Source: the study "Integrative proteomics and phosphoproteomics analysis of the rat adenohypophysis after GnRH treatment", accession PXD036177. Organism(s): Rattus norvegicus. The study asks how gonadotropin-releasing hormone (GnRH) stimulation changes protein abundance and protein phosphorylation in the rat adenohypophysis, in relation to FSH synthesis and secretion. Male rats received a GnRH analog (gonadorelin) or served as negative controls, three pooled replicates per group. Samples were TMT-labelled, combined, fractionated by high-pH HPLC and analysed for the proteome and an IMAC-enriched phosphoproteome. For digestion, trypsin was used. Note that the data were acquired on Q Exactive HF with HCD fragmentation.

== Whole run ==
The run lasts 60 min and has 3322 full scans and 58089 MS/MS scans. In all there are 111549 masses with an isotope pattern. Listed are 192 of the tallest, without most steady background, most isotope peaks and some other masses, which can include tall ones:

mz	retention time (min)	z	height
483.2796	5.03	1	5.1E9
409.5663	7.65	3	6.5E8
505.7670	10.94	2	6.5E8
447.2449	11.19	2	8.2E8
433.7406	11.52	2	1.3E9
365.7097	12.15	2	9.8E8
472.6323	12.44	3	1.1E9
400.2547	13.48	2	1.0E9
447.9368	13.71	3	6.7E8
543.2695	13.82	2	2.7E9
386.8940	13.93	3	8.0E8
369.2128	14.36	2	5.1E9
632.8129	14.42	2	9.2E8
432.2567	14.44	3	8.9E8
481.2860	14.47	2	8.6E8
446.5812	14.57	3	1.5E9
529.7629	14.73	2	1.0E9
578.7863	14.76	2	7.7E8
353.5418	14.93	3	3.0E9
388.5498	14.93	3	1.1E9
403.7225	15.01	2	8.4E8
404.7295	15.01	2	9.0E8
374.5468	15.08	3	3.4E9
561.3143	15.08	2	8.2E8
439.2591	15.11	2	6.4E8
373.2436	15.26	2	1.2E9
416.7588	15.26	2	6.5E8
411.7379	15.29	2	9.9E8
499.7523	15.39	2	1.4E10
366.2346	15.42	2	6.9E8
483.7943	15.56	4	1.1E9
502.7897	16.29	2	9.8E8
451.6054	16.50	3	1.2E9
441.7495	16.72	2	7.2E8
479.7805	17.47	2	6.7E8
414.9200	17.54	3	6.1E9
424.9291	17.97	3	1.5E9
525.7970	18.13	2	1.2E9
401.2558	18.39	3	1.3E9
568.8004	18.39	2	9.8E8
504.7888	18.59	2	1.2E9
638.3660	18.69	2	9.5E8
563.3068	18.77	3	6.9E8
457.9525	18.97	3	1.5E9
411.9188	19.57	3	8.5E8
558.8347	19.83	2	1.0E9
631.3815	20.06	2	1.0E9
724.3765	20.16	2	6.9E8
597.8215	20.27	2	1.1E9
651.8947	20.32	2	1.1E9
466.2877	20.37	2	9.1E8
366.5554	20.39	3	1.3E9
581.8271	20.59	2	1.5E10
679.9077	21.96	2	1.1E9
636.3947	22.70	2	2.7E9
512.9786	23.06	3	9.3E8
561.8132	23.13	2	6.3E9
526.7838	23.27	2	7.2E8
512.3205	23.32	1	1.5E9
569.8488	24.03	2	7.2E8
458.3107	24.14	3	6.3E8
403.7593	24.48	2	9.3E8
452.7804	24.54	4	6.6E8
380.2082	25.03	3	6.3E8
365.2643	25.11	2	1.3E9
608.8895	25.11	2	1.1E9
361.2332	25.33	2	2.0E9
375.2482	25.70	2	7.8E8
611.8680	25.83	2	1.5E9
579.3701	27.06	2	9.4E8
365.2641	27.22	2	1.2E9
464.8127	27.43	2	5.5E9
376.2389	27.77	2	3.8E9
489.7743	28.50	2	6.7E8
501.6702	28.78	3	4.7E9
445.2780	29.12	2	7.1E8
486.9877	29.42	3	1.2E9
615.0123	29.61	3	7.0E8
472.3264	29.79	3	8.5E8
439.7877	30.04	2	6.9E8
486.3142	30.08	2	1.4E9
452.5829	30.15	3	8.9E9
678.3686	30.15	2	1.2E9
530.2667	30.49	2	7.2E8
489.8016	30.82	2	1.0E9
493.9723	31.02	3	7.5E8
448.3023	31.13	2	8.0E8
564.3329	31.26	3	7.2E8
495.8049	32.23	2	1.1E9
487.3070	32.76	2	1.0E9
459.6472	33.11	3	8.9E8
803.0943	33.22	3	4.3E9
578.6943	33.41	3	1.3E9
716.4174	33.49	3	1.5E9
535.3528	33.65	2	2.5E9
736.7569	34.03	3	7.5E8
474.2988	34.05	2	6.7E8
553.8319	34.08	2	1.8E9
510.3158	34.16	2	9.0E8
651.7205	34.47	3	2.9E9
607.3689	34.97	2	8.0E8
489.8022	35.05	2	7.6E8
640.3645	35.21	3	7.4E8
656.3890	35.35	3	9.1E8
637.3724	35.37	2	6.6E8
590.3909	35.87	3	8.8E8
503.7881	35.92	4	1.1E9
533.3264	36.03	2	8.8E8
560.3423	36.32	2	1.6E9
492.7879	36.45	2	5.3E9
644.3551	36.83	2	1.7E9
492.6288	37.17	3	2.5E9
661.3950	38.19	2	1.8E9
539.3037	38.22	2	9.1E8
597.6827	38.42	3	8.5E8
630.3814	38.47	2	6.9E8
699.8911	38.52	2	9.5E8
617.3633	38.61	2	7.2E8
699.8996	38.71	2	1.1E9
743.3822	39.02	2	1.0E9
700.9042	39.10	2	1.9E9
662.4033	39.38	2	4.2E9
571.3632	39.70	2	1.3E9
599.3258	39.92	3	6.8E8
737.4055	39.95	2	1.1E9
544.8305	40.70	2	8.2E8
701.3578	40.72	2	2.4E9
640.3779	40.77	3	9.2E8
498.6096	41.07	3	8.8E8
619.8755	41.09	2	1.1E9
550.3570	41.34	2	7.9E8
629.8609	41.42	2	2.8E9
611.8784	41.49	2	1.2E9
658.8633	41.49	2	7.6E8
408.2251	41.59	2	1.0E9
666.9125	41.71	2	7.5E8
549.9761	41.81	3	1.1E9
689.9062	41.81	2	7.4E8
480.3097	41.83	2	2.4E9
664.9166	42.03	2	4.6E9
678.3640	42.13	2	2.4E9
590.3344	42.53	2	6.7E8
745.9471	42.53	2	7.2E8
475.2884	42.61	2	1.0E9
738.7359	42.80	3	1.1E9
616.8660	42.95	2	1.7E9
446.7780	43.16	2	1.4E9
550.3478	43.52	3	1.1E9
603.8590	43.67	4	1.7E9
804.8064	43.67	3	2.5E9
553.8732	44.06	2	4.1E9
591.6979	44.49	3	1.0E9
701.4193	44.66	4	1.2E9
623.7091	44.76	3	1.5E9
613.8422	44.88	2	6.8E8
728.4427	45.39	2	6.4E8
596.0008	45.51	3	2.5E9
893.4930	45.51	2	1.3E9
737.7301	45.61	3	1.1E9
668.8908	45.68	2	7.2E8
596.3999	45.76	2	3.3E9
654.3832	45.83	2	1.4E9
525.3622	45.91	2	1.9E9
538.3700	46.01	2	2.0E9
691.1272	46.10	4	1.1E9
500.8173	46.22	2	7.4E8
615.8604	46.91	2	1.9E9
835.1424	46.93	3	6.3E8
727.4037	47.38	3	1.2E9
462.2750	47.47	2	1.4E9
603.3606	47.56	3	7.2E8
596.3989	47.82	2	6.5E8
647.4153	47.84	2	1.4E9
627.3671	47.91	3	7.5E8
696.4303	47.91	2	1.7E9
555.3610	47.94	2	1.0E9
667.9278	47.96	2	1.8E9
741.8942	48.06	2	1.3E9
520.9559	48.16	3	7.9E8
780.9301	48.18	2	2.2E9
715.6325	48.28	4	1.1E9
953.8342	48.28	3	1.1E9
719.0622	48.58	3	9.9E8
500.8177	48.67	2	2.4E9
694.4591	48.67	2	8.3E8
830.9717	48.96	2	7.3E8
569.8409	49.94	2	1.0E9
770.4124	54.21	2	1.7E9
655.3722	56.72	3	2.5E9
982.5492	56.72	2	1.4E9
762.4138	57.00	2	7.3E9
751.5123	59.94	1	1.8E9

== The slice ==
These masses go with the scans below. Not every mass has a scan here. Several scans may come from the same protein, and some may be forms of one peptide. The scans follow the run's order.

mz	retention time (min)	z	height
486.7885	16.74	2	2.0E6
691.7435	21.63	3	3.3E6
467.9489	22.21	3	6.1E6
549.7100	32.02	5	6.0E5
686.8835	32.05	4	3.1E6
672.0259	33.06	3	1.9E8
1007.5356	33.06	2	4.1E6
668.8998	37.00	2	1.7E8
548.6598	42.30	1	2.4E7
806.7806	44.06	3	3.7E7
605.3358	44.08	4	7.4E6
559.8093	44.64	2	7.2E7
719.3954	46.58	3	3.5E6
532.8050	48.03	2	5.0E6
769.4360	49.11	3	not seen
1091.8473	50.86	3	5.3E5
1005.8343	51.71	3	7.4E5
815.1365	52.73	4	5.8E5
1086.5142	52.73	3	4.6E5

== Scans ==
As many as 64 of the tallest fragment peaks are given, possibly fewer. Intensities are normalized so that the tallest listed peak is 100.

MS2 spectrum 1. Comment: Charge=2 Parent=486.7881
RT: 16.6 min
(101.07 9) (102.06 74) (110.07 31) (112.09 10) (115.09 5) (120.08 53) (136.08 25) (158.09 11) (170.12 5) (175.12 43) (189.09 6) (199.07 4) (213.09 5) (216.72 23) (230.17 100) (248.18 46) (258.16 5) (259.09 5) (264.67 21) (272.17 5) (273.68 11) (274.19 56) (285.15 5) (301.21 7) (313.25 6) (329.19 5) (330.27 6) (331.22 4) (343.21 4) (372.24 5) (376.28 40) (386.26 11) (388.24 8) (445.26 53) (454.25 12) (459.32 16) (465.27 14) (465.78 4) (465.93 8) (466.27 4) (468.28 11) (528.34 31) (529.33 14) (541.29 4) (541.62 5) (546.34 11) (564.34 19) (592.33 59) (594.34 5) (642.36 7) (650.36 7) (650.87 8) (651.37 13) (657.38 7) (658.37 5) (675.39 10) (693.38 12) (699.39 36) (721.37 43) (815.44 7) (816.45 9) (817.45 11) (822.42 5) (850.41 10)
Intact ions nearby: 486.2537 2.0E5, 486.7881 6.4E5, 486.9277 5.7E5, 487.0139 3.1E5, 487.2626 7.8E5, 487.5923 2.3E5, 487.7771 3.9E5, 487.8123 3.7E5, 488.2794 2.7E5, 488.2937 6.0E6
Labelled peaks: none
Best match: unassigned

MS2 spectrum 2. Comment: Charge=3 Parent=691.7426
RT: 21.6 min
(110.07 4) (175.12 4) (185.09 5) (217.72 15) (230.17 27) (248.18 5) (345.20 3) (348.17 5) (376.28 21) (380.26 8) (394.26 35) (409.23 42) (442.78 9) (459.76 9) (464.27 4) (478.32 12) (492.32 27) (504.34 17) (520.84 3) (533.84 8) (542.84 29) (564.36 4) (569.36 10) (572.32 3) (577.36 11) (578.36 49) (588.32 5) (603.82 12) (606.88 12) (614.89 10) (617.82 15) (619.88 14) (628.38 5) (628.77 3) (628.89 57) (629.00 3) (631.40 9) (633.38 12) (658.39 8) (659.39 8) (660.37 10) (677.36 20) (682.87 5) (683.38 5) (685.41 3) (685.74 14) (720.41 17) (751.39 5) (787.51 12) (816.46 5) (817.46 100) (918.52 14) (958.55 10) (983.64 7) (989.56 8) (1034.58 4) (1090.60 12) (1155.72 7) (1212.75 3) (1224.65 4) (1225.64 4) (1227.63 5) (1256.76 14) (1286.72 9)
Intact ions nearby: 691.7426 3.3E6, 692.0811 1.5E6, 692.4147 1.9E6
Labelled peaks:
  376.28 y1+
  504.34 y2+
  633.38 y3+
  720.41 y4+
  817.46 y5+
  409.23 y5++
  918.52 y6+
  459.76 y6++
  989.56 y7+
  1090.60 y8+
  1286.72 y10+
  787.51 b3+
  394.26 b3++
  442.78 b4++
  983.64 b5+
  492.32 b5++
  542.84 b6++
  1155.72 b7+
  578.36 b7++
  1256.76 b8+
  628.89 b8++
  533.84 b6-H2O++
  569.36 b7-H2O++
  619.88 b8-H2O++
  685.74 parent-H2O+++
  185.09 internal PS
  230.17 tag ion
Best match: [TMT6plex]-K[TMT6plex]AEPVTATPSEQK[TMT6plex], 99%

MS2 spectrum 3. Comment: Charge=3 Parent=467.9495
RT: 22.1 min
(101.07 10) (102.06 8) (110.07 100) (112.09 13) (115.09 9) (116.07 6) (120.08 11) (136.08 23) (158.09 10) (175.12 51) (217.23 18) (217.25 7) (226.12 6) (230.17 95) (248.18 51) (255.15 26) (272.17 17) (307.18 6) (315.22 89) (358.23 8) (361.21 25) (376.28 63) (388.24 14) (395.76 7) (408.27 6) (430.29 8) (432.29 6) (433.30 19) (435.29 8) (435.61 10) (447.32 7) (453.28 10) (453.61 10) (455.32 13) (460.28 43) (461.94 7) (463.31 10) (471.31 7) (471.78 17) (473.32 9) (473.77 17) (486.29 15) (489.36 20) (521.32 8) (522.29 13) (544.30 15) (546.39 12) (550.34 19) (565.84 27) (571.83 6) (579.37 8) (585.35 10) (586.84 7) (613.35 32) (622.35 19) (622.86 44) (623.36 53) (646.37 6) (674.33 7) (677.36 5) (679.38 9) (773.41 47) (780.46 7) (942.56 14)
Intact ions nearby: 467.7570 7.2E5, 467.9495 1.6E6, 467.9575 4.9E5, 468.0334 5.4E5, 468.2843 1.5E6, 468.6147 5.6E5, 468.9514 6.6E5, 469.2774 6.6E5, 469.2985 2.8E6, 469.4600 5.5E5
Labelled peaks:
  175.12 y1+
  272.17 y2+
  315.22 y3++
  942.56 y6+
  471.78 y6++
  521.32 y7++
  361.21 b1+
  460.28 b2+
  773.41 b5+
  565.84 b6++
  158.09 y1-NH3+
  255.15 y2-NH3+
  432.29 a2+
  461.94 parent-H2O+++
  112.09 R-NH3 immonium
  230.17 tag ion
Best match: [TMT6plex]-MVPTDK[TMT6plex]PR, 95%

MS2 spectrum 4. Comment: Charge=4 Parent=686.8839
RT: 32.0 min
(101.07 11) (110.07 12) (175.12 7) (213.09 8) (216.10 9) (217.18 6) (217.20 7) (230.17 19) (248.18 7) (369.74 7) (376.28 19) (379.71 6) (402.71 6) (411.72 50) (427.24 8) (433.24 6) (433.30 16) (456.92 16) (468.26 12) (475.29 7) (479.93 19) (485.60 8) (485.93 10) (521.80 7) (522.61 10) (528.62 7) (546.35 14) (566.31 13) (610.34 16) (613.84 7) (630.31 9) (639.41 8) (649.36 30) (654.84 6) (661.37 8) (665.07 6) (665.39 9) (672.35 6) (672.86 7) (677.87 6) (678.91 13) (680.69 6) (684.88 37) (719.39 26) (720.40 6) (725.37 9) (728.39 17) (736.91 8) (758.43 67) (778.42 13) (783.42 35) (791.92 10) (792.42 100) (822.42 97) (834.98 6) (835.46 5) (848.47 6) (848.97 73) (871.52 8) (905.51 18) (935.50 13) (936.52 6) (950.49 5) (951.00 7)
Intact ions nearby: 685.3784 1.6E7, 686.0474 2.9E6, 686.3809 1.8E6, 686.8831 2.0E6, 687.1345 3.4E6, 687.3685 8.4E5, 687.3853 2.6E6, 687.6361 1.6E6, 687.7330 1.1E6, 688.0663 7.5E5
Labelled peaks:
  376.28 y1+
  610.34 y3+
  725.37 y4+
  822.42 y5+
  411.72 y5++
  935.50 y6+
  468.26 y6++
  521.80 b5++
  613.84 b7++
  649.36 b8++
  433.24 b8+++
  684.88 b9++
  456.92 b9+++
  728.39 b10++
  485.93 b10+++
  792.42 b11++
  528.62 b11+++
  848.97 b12++
  566.31 b12+++
  905.51 b13++
  546.35 y3-CH4SO+
  661.37 y4-CH4SO+
  758.43 y5-CH4SO+
  379.71 y5-CH4SO++
  402.71 y5-H2O++
  719.39 b10-H2O++
  783.42 b11-H2O++
  213.09 internal PD
  216.10 internal SQ
  101.07 Q immonium
  110.07 H immonium
  230.17 tag ion
Best match: [TMT6plex]-K[TMT6plex]HC[Carbamidomethyl]ASPSAASQLILPDSM[Oxidation]K[TMT6plex], 99%

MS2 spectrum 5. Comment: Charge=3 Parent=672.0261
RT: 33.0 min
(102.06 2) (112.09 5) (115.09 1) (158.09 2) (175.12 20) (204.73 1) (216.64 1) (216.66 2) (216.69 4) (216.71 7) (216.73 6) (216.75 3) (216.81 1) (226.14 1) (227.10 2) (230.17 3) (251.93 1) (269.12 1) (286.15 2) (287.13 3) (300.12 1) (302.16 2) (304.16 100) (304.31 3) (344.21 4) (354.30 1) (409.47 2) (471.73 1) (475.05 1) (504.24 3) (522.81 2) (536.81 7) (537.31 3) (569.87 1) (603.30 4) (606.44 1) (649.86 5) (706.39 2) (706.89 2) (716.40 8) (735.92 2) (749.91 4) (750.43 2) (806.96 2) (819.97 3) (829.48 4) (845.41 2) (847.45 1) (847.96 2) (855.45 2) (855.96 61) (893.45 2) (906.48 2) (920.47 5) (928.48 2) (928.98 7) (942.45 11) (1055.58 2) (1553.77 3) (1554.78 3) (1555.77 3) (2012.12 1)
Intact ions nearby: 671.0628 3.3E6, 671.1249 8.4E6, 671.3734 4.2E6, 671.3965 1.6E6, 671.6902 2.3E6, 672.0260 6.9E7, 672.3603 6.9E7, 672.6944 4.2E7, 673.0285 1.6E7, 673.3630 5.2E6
Labelled peaks:
  175.12 y1+
  304.16 y2+
  942.45 y8+
  471.73 y8++
  344.21 b1+
  504.24 b2+
  716.40 b4+
  829.48 b5+
  536.81 b7++
  649.86 b9++
  706.39 b10++
  749.91 b11++
  855.96 b13++
  920.47 b14++
  158.09 y1-NH3+
  286.15 y2-H2O+
  287.13 y2-NH3+
  1055.58 b7-NH3+
  847.45 b13-NH3++
  227.10 internal PE
  300.12 internal SPD
  102.06 E immonium
  112.09 R-NH3 immonium
  230.17 tag ion
  706.89 b10++ M+1
  847.96 b13-NH3++ M+1
Best match: [TMT6plex]-NC[Carbamidomethyl]VLLSRPEISPDER, 99%

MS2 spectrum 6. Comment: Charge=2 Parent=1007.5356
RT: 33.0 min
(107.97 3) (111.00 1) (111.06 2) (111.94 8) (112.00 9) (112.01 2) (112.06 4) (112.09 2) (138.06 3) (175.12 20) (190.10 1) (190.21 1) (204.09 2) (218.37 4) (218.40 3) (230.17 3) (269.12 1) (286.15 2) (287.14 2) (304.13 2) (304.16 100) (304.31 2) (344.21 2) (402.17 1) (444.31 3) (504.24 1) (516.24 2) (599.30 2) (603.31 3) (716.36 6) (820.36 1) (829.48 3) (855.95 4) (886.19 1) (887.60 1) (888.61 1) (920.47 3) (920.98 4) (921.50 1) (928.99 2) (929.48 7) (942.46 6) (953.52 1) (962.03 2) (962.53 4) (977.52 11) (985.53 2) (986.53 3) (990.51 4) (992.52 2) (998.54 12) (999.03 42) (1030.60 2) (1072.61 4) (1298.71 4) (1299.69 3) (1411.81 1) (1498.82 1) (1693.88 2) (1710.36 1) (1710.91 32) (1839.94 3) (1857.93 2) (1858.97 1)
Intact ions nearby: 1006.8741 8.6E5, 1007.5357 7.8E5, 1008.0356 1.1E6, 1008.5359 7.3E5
The same neutral mass as scan 5, at another charge and at about the same time. The peaks in common include that scan's b1+, b2+, b5+, b13++, b14++, y1+, y2+ and y8+.
Labelled peaks:
  175.12 y1+
  304.16 y2+
  516.24 y4+
  716.36 y6+
  942.46 y8+
  344.21 b1+
  504.24 b2+
  603.31 b3+
  829.48 b5+
  1072.61 b7+
  1298.71 b9+
  1411.81 b10+
  1498.82 b11+
  1710.91 b13+
  855.95 b13++
  1839.94 b14+
  920.47 b14++
  286.15 y2-H2O+
  287.14 y2-NH3+
  402.17 y3-NH3+
  1693.88 b13-NH3+
  998.54 parent-H2O++
  999.03 parent-NH3++
  112.09 R-NH3 immonium
  230.17 tag ion
  920.98 b14++ M+1
Best match: [TMT6plex]-NC[Carbamidomethyl]VLLSRPEISPDER, 99%

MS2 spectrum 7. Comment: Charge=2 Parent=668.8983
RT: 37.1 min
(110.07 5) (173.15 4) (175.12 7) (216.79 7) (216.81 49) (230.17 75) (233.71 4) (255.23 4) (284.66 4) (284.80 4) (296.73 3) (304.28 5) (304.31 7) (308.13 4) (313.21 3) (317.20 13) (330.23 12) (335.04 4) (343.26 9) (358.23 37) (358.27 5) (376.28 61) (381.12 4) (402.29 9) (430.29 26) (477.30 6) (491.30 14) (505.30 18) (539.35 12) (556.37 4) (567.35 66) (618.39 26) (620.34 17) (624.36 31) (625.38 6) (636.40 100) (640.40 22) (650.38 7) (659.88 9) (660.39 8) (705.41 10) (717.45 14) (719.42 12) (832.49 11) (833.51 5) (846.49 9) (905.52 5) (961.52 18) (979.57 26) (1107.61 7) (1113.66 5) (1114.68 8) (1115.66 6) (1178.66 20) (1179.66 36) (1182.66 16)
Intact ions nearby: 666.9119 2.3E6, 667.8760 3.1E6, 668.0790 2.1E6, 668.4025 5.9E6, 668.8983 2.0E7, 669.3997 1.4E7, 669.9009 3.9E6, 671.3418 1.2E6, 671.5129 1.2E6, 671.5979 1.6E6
Labelled peaks:
  376.28 y1+
  491.30 y2+
  620.34 y3+
  719.42 y4+
  832.49 y5+
  979.57 y6+
  358.23 b1+
  505.30 b2+
  618.39 b3+
  717.45 b4+
  846.49 b5+
  961.52 b6+
  330.23 a1+
  477.30 a2+
  660.39 parent-NH3++
  230.17 tag ion
Best match: [TMT6plex]-QFLVEDK[TMT6plex], 99%

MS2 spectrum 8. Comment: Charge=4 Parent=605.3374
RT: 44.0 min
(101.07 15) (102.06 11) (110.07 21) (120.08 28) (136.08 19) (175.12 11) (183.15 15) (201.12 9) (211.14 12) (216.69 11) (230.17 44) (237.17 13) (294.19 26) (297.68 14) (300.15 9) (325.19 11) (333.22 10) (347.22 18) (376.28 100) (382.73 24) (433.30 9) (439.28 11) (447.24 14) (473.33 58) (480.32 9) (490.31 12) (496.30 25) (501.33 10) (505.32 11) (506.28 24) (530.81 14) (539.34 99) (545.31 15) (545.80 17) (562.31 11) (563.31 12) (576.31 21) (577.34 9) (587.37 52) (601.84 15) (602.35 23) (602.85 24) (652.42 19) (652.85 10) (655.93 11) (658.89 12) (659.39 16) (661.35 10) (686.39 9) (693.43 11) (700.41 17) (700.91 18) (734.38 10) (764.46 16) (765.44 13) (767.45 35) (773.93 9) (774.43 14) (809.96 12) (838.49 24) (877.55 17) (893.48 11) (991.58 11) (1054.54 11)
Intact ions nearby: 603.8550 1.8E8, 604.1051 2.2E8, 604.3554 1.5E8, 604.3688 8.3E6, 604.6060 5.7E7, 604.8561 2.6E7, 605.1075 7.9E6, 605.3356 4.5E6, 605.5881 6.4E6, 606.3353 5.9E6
Labelled peaks:
  376.28 y1+
  539.34 y2+
  652.42 y3+
  767.45 y4+
  838.49 y5+
  480.32 b2+
  297.68 b3++
  693.43 b4+
  347.22 b4++
  764.46 b5+
  382.73 b5++
  877.55 b6+
  439.28 b6++
  991.58 b7+
  496.30 b7++
  576.31 b8++
  734.38 b11++
  577.34 b3-NH3+
  661.35 b10-H2O++
  300.15 internal LAD
  101.07 Q immonium
  110.07 H immonium
  136.08 Y immonium
  230.17 tag ion
Best match: [TMT6plex]-IHNVALNC[Carbamidomethyl]STQLADLYK[TMT6plex], 99%

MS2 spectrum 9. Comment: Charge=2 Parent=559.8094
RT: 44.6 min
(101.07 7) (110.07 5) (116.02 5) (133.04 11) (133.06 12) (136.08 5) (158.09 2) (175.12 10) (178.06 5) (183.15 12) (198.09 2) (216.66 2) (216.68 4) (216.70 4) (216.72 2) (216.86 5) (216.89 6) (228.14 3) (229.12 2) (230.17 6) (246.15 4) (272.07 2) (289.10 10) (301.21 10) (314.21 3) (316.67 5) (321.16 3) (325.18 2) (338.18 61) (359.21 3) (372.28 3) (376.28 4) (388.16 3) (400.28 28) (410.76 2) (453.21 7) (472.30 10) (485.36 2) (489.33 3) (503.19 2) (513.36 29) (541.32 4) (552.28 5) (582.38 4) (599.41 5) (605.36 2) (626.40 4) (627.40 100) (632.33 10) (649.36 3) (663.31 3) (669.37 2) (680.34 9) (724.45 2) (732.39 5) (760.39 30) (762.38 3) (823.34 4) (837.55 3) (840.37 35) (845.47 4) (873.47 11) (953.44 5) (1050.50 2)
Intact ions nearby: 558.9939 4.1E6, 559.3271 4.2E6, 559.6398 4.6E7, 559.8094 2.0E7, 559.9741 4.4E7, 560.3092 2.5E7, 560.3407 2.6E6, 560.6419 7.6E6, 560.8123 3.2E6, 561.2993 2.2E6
Labelled peaks:
  133.06 y1+
  246.15 y2+
  359.21 b1+
  472.30 b2+
  632.33 b3+
  760.39 b4+
  873.47 b5+
  228.14 y2-H2O+
  229.12 y2-NH3+
  732.39 a4+
  845.47 a5+
  101.07 Q immonium
  133.04 C(cam) immonium
  230.17 tag ion
Best match: [TMT6plex]-EIC[Carbamidomethyl]QLLN, 90%
Apparently also in the isolation window: [TMT6plex]-AVLNPLC[Carbamidomethyl]QVDYR (3+), giving y1+ 175.12, y2+ 338.18, b2+ 400.28, y3+ 453.21, b3+ 513.36, y4+ 552.28, b4+ 627.40, y5+ 680.34, b6+ 837.55, y6+ 840.37, y8+ 1050.50

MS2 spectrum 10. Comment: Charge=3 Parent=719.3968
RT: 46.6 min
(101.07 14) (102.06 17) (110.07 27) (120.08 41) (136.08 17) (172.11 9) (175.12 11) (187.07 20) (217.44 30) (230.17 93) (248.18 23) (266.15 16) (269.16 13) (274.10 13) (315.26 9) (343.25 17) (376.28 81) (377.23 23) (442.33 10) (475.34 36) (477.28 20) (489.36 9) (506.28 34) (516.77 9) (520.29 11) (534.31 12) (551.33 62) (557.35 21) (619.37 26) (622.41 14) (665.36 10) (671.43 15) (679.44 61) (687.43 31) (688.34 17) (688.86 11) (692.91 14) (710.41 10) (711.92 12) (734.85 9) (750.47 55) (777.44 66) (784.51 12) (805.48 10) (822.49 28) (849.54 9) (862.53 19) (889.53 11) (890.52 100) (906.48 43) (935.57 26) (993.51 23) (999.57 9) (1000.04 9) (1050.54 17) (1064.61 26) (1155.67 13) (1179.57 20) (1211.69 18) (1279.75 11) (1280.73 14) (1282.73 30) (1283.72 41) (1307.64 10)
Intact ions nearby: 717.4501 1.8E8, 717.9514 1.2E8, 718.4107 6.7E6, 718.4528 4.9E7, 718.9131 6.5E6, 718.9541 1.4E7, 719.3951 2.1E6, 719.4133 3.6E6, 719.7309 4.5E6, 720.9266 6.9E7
Labelled peaks:
  376.28 y1+
  475.34 y2+
  622.41 y3+
  679.44 y4+
  750.47 y5+
  849.54 y6+
  343.25 b1+
  442.33 b2+
  557.35 b3+
  777.44 b5+
  906.48 b6+
  993.51 b7+
  1050.54 b8+
  1179.57 b9+
  1307.64 b10+
  315.26 a1+
  274.10 internal GES
  101.07 Q immonium
  102.06 E immonium
  120.08 F immonium
  136.08 Y immonium
  230.17 tag ion
Best match: [TMT6plex]-LVDYGESGEQVAGFVK[TMT6plex], 99%

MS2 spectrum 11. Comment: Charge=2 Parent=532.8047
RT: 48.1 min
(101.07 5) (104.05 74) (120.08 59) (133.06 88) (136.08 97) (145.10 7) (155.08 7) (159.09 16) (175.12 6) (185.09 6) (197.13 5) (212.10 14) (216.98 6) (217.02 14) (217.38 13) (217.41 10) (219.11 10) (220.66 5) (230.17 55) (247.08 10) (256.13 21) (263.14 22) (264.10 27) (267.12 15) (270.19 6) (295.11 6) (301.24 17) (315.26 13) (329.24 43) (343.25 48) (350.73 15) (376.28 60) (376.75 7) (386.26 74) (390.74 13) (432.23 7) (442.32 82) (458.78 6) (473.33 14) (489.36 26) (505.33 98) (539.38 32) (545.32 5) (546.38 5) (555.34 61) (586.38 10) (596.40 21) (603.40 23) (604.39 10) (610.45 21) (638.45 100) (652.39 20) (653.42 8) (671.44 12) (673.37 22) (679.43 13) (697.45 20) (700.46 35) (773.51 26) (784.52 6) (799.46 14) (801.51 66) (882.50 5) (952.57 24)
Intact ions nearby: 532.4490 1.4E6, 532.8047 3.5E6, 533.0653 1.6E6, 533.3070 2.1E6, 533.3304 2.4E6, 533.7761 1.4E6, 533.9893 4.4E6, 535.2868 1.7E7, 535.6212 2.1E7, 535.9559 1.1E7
Labelled peaks:
  133.06 y1+
  264.10 y2+
  329.24 b1+
  442.32 b2+
  539.38 b3+
  638.45 b4+
  801.51 b5+
  247.08 y2-NH3+
  301.24 a1+
  610.45 a4+
  773.51 a5+
  104.05 M immonium
  136.08 Y immonium
  230.17 tag ion
Best match: [TMT6plex]-VLPVYMN, 98%

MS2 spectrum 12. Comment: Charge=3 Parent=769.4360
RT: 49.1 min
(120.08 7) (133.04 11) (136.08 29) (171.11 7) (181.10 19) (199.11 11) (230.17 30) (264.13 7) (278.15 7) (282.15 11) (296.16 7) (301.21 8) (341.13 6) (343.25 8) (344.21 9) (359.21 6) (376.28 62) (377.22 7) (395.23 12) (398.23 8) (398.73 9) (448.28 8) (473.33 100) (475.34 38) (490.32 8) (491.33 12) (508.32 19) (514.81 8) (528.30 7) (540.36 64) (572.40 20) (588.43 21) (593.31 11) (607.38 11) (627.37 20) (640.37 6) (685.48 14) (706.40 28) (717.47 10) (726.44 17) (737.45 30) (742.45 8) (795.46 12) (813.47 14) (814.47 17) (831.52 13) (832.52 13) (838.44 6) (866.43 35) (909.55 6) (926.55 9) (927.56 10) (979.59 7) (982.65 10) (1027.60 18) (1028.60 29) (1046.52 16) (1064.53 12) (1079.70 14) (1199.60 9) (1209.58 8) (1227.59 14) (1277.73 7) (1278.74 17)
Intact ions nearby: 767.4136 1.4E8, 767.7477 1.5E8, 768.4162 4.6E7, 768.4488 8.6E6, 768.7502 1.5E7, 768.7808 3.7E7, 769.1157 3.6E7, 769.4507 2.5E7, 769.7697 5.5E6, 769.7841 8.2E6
Labelled peaks:
  376.28 y1+
  473.33 y2+
  572.40 y3+
  685.48 y4+
  982.65 y7+
  1079.70 y8+
  540.36 y8++
  359.21 b1+
  593.31 b3+
  706.40 b4+
  866.43 b5+
  1064.53 b7+
  1227.59 b8+
  1046.52 b7-H2O+
  1209.58 b8-H2O+
  838.44 a5+
  1199.60 a8+
  171.11 internal PT-CO
  181.10 internal PT-H2O
  199.11 internal PT
  278.15 internal PPT-H2O
  296.16 internal PPT
  395.23 internal PPTV
  508.32 internal PPTVI
  607.38 internal PPTVIV
  120.08 F immonium
  133.04 C(cam) immonium
  136.08 Y immonium
  230.17 tag ion
Best match: [TMT6plex]-EFSIC[Carbamidomethyl]PTYPPTVIVPK[TMT6plex], 99%
Apparently also in the isolation window: [TMT6plex]-NPSVVSLTPTTFNELVK[TMT6plex] (3+), giving y2+ 475.34, b3+ 528.30, y3+ 588.43, b4+ 627.37, y4+ 717.47, b5+ 726.44, b6+ 813.47, y5+ 831.52, b7+ 926.55, b8+ 1027.60, y9+ 1277.73

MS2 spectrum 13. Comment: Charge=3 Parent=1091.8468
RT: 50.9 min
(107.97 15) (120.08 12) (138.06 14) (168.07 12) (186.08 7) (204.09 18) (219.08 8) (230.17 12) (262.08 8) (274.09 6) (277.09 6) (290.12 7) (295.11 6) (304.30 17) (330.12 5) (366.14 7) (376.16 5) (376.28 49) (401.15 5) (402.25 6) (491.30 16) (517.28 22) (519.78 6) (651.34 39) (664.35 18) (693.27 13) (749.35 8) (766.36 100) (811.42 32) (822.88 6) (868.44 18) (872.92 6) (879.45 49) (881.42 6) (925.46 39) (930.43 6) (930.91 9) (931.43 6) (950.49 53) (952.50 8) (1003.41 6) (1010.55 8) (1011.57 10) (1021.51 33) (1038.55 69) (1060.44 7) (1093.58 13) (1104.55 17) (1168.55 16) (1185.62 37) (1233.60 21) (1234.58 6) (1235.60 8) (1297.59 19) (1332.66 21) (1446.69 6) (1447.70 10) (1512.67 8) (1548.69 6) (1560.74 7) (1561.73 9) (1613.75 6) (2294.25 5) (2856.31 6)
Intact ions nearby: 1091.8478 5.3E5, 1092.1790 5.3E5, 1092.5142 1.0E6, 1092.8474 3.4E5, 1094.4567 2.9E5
Labelled peaks:
  376.28 y1+
  491.30 y2+
  651.34 y3+
  766.36 y4+
  879.45 y5+
  950.49 y6+
  1021.51 y7+
  1168.55 y8+
  1297.59 y9+
  402.25 b2+
  517.28 b3+
  664.35 b4+
  811.42 b5+
  868.44 b6+
  925.46 b7+
  1038.55 b8+
  1185.62 b9+
  1332.66 b10+
  1446.69 b11+
  1560.74 b12+
  1233.60 y9-CH4SO+
  1447.70 y11-CH4SO+
  1010.55 a8+
  219.08 internal M[Oxidation]A
  262.08 internal M[Oxidation]N
  277.09 internal EM[Oxidation]
  290.12 internal M[Oxidation]AA
  295.11 internal FM[Oxidation]
  376.16 internal VEM[Oxidation]
  120.08 F immonium
  230.17 tag ion
  1561.73 b12+ M+1
Best match: [TMT6plex]-ATDFFGGIFM[Oxidation]NNTTDVEM[Oxidation]AAIDC[Carbamidomethyl]DK[TMT6plex], 99%

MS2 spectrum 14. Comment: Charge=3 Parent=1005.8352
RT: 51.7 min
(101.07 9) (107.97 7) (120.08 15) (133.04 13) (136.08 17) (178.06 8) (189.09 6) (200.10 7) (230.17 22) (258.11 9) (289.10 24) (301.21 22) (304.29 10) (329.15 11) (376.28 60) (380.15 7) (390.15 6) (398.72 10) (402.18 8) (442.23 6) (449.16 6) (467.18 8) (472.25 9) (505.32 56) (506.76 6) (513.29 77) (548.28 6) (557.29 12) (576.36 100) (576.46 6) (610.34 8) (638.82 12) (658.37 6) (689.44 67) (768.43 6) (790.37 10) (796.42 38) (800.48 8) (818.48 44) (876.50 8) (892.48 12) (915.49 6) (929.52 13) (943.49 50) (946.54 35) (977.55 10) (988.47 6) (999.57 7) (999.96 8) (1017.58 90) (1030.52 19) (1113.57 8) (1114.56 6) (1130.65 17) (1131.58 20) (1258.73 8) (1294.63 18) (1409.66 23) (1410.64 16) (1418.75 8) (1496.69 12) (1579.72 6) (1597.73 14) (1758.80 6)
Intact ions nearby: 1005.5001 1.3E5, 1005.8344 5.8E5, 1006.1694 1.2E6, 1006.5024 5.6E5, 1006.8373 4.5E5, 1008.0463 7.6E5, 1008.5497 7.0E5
Labelled peaks:
  376.28 y1+
  505.32 y2+
  576.36 y3+
  689.44 y4+
  818.48 y5+
  946.54 y6+
  1017.58 y7+
  1130.65 y8+
  1258.73 y9+
  1418.75 y10+
  301.21 b1+
  513.29 b3+
  610.34 b4+
  796.42 b5+
  943.49 b6+
  1030.52 b7+
  1131.58 b8+
  1294.63 b9+
  1409.66 b10+
  1496.69 b11+
  1597.73 b12+
  800.48 y5-H2O+
  929.52 y6-NH3+
  999.57 y7-H2O+
  1579.72 b12-H2O+
  768.43 a5+
  189.09 internal ST
  200.10 internal AQ
  258.11 internal QE
  289.10 internal C[Carbamidomethyl]Q
  329.15 internal AQE
  380.15 internal TYD
  390.15 internal TC[Carbamidomethyl]Q
  402.18 internal C[Carbamidomethyl]QI
  442.23 internal IAQE
  467.18 internal STYD
  101.07 Q immonium
  120.08 F immonium
  133.04 C(cam) immonium
  136.08 Y immonium
  230.17 tag ion
Best match: [TMT6plex]-APDPWFSTYDSTC[Carbamidomethyl]QIAQEIAEK[TMT6plex], 99%

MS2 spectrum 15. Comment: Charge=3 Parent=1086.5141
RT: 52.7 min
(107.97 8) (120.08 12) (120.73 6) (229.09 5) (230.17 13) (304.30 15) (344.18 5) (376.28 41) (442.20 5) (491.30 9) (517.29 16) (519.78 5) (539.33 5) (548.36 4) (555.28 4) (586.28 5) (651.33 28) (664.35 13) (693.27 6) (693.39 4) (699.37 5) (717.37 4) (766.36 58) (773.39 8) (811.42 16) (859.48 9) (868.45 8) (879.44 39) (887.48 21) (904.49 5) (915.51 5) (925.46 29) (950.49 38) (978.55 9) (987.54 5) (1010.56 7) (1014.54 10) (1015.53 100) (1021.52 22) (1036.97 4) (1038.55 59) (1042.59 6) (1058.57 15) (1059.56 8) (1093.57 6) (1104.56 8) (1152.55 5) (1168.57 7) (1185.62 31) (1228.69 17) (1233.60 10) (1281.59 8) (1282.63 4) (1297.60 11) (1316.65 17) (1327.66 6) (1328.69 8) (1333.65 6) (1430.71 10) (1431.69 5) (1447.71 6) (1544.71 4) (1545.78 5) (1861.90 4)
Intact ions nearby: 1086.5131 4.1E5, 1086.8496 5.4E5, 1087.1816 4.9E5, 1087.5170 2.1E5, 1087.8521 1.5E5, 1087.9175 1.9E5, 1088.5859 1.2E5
Relative to scan 13, the neutral mass is about 16.00 Da lighter. The peaks in common include scan 13's y2+, y3+, y4+, y5+, y6+, y7+, y8+ and y9+. Shifted by that mass: scan 13's b10+ to 1316.65, b11+ to 1430.71.
Labelled peaks:
  376.28 y1+
  491.30 y2+
  651.33 y3+
  766.36 y4+
  879.44 y5+
  950.49 y6+
  1021.52 y7+
  1168.57 y8+
  1297.60 y9+
  1036.97 y16++
  517.29 b3+
  664.35 b4+
  811.42 b5+
  868.45 b6+
  925.46 b7+
  1038.55 b8+
  1185.62 b9+
  1316.65 b10+
  1430.71 b11+
  1104.56 y8-CH4SO+
  1233.60 y9-CH4SO+
  1447.71 y11-CH4SO+
  229.09 internal NN
  120.08 F immonium
  230.17 tag ion
Best match: [TMT6plex]-ATDFFGGIFMNNTTDVEM[Oxidation]AAIDC[Carbamidomethyl]DK[TMT6plex], 98%

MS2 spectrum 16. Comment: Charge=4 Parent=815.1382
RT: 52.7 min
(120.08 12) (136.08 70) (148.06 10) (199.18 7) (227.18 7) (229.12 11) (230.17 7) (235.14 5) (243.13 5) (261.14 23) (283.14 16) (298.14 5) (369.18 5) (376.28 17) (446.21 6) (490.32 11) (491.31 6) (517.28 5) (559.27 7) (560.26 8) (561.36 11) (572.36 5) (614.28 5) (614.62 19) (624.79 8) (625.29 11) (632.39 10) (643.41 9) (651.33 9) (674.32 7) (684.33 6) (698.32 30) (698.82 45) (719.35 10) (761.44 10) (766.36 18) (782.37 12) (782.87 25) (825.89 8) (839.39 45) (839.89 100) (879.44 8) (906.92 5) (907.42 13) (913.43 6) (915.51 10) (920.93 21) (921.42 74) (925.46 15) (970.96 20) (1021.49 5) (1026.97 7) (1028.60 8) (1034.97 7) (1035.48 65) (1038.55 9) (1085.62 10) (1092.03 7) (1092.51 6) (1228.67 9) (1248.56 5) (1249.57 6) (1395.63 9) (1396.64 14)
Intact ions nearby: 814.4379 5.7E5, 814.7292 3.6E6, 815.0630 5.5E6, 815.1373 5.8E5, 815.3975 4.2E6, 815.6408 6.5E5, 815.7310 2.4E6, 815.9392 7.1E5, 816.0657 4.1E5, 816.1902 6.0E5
The same neutral mass as scan 15, in a different charge state and at about the same time. Recurring here: scan 15's b3+, b7+, b8+, y1+, y2+, y3+, y4+ and y5+.
Labelled peaks:
  376.28 y1+
  491.31 y2+
  651.33 y3+
  766.36 y4+
  879.44 y5+
  517.28 b3+
  925.46 b7+
  1038.55 b8+
  120.08 F immonium
  230.17 tag ion
Best match: [TMT6plex]-ATDFFGGIFMNNTTDVEM[Oxidation]AAIDC[Carbamidomethyl]DK[TMT6plex], 50%; else [TMT6plex]-ATDFFGGIFM[Oxidation]NNTTDVEMAAIDC[Carbamidomethyl]DK[TMT6plex], 40%
Positional isomers that this scan does not fully resolve.

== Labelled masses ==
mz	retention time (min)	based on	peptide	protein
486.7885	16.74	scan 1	unknown	-
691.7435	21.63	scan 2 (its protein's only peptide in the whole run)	[TMT6plex]-K[TMT6plex]AEPVTATPSEQK[TMT6plex]	Nat9 (rests on one peptide)
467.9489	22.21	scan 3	[TMT6plex]-MVPTDK[TMT6plex]PR	Ctsa
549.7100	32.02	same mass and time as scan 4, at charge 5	[TMT6plex]-K[TMT6plex]HC[Carbamidomethyl]ASPSAASQLILPDSM[Oxidation]K[TMT6plex]	SEC24 homolog D, COPII coat complex component (A0A8I6AII2)
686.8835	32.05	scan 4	[TMT6plex]-K[TMT6plex]HC[Carbamidomethyl]ASPSAASQLILPDSM[Oxidation]K[TMT6plex]	SEC24 homolog D, COPII coat complex component (A0A8I6AII2)
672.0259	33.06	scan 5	[TMT6plex]-NC[Carbamidomethyl]VLLSRPEISPDER	SEC24 homolog D, COPII coat complex component (A0A8I6AII2)
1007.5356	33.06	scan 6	[TMT6plex]-NC[Carbamidomethyl]VLLSRPEISPDER	SEC24 homolog D, COPII coat complex component (A0A8I6AII2)
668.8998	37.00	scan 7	[TMT6plex]-QFLVEDK[TMT6plex]	SEC24 homolog D, COPII coat complex component (A0A8I6AII2)
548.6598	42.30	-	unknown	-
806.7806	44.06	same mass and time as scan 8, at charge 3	[TMT6plex]-IHNVALNC[Carbamidomethyl]STQLADLYK[TMT6plex]	SEC24 homolog D, COPII coat complex component (A0A8I6AII2)
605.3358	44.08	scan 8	[TMT6plex]-IHNVALNC[Carbamidomethyl]STQLADLYK[TMT6plex]	SEC24 homolog D, COPII coat complex component (A0A8I6AII2)
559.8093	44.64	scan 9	[TMT6plex]-EIC[Carbamidomethyl]QLLN	SEC24 homolog D, COPII coat complex component (A0A8I6AII2)
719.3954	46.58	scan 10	[TMT6plex]-LVDYGESGEQVAGFVK[TMT6plex]	Ctsa
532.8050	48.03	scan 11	[TMT6plex]-VLPVYMN	SEC24 homolog D, COPII coat complex component (A0A8I6AII2)
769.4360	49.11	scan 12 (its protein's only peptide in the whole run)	[TMT6plex]-EFSIC[Carbamidomethyl]PTYPPTVIVPK[TMT6plex]	Mtmr9 (rests on one peptide)
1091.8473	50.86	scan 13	[TMT6plex]-ATDFFGGIFM[Oxidation]NNTTDVEM[Oxidation]AAIDC[Carbamidomethyl]DK[TMT6plex]	SEC24 homolog D, COPII coat complex component (A0A8I6AII2)
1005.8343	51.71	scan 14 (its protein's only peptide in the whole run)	[TMT6plex]-APDPWFSTYDSTC[Carbamidomethyl]QIAQEIAEK[TMT6plex]	Stx8 (rests on one peptide)
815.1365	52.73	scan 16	[TMT6plex]-ATDFFGGIFMNNTTDVEM[Oxidation]AAIDC[Carbamidomethyl]DK[TMT6plex] (site uncertain)	SEC24 homolog D, COPII coat complex component (A0A8I6AII2)
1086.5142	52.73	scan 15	[TMT6plex]-ATDFFGGIFMNNTTDVEM[Oxidation]AAIDC[Carbamidomethyl]DK[TMT6plex]	SEC24 homolog D, COPII coat complex component (A0A8I6AII2)

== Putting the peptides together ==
- Scans 3 and 10: 2 peptides of Carboxypeptidase (Ctsa, A6JXC2). These scans cover residues 440-455 and 471-478 of its 493 residues.
- Scans 4, 5, 6, 7, 8, 9, 11, 13, 15 and 16: 7 peptides of SEC24 homolog D, COPII coat complex component (ENSRNOG00000070921, A0A8I6AII2). These scans cover residues 721-745, 782-798, 842-867, 872-886, 1022-1028 and 1046-1052 of its 1052 residues.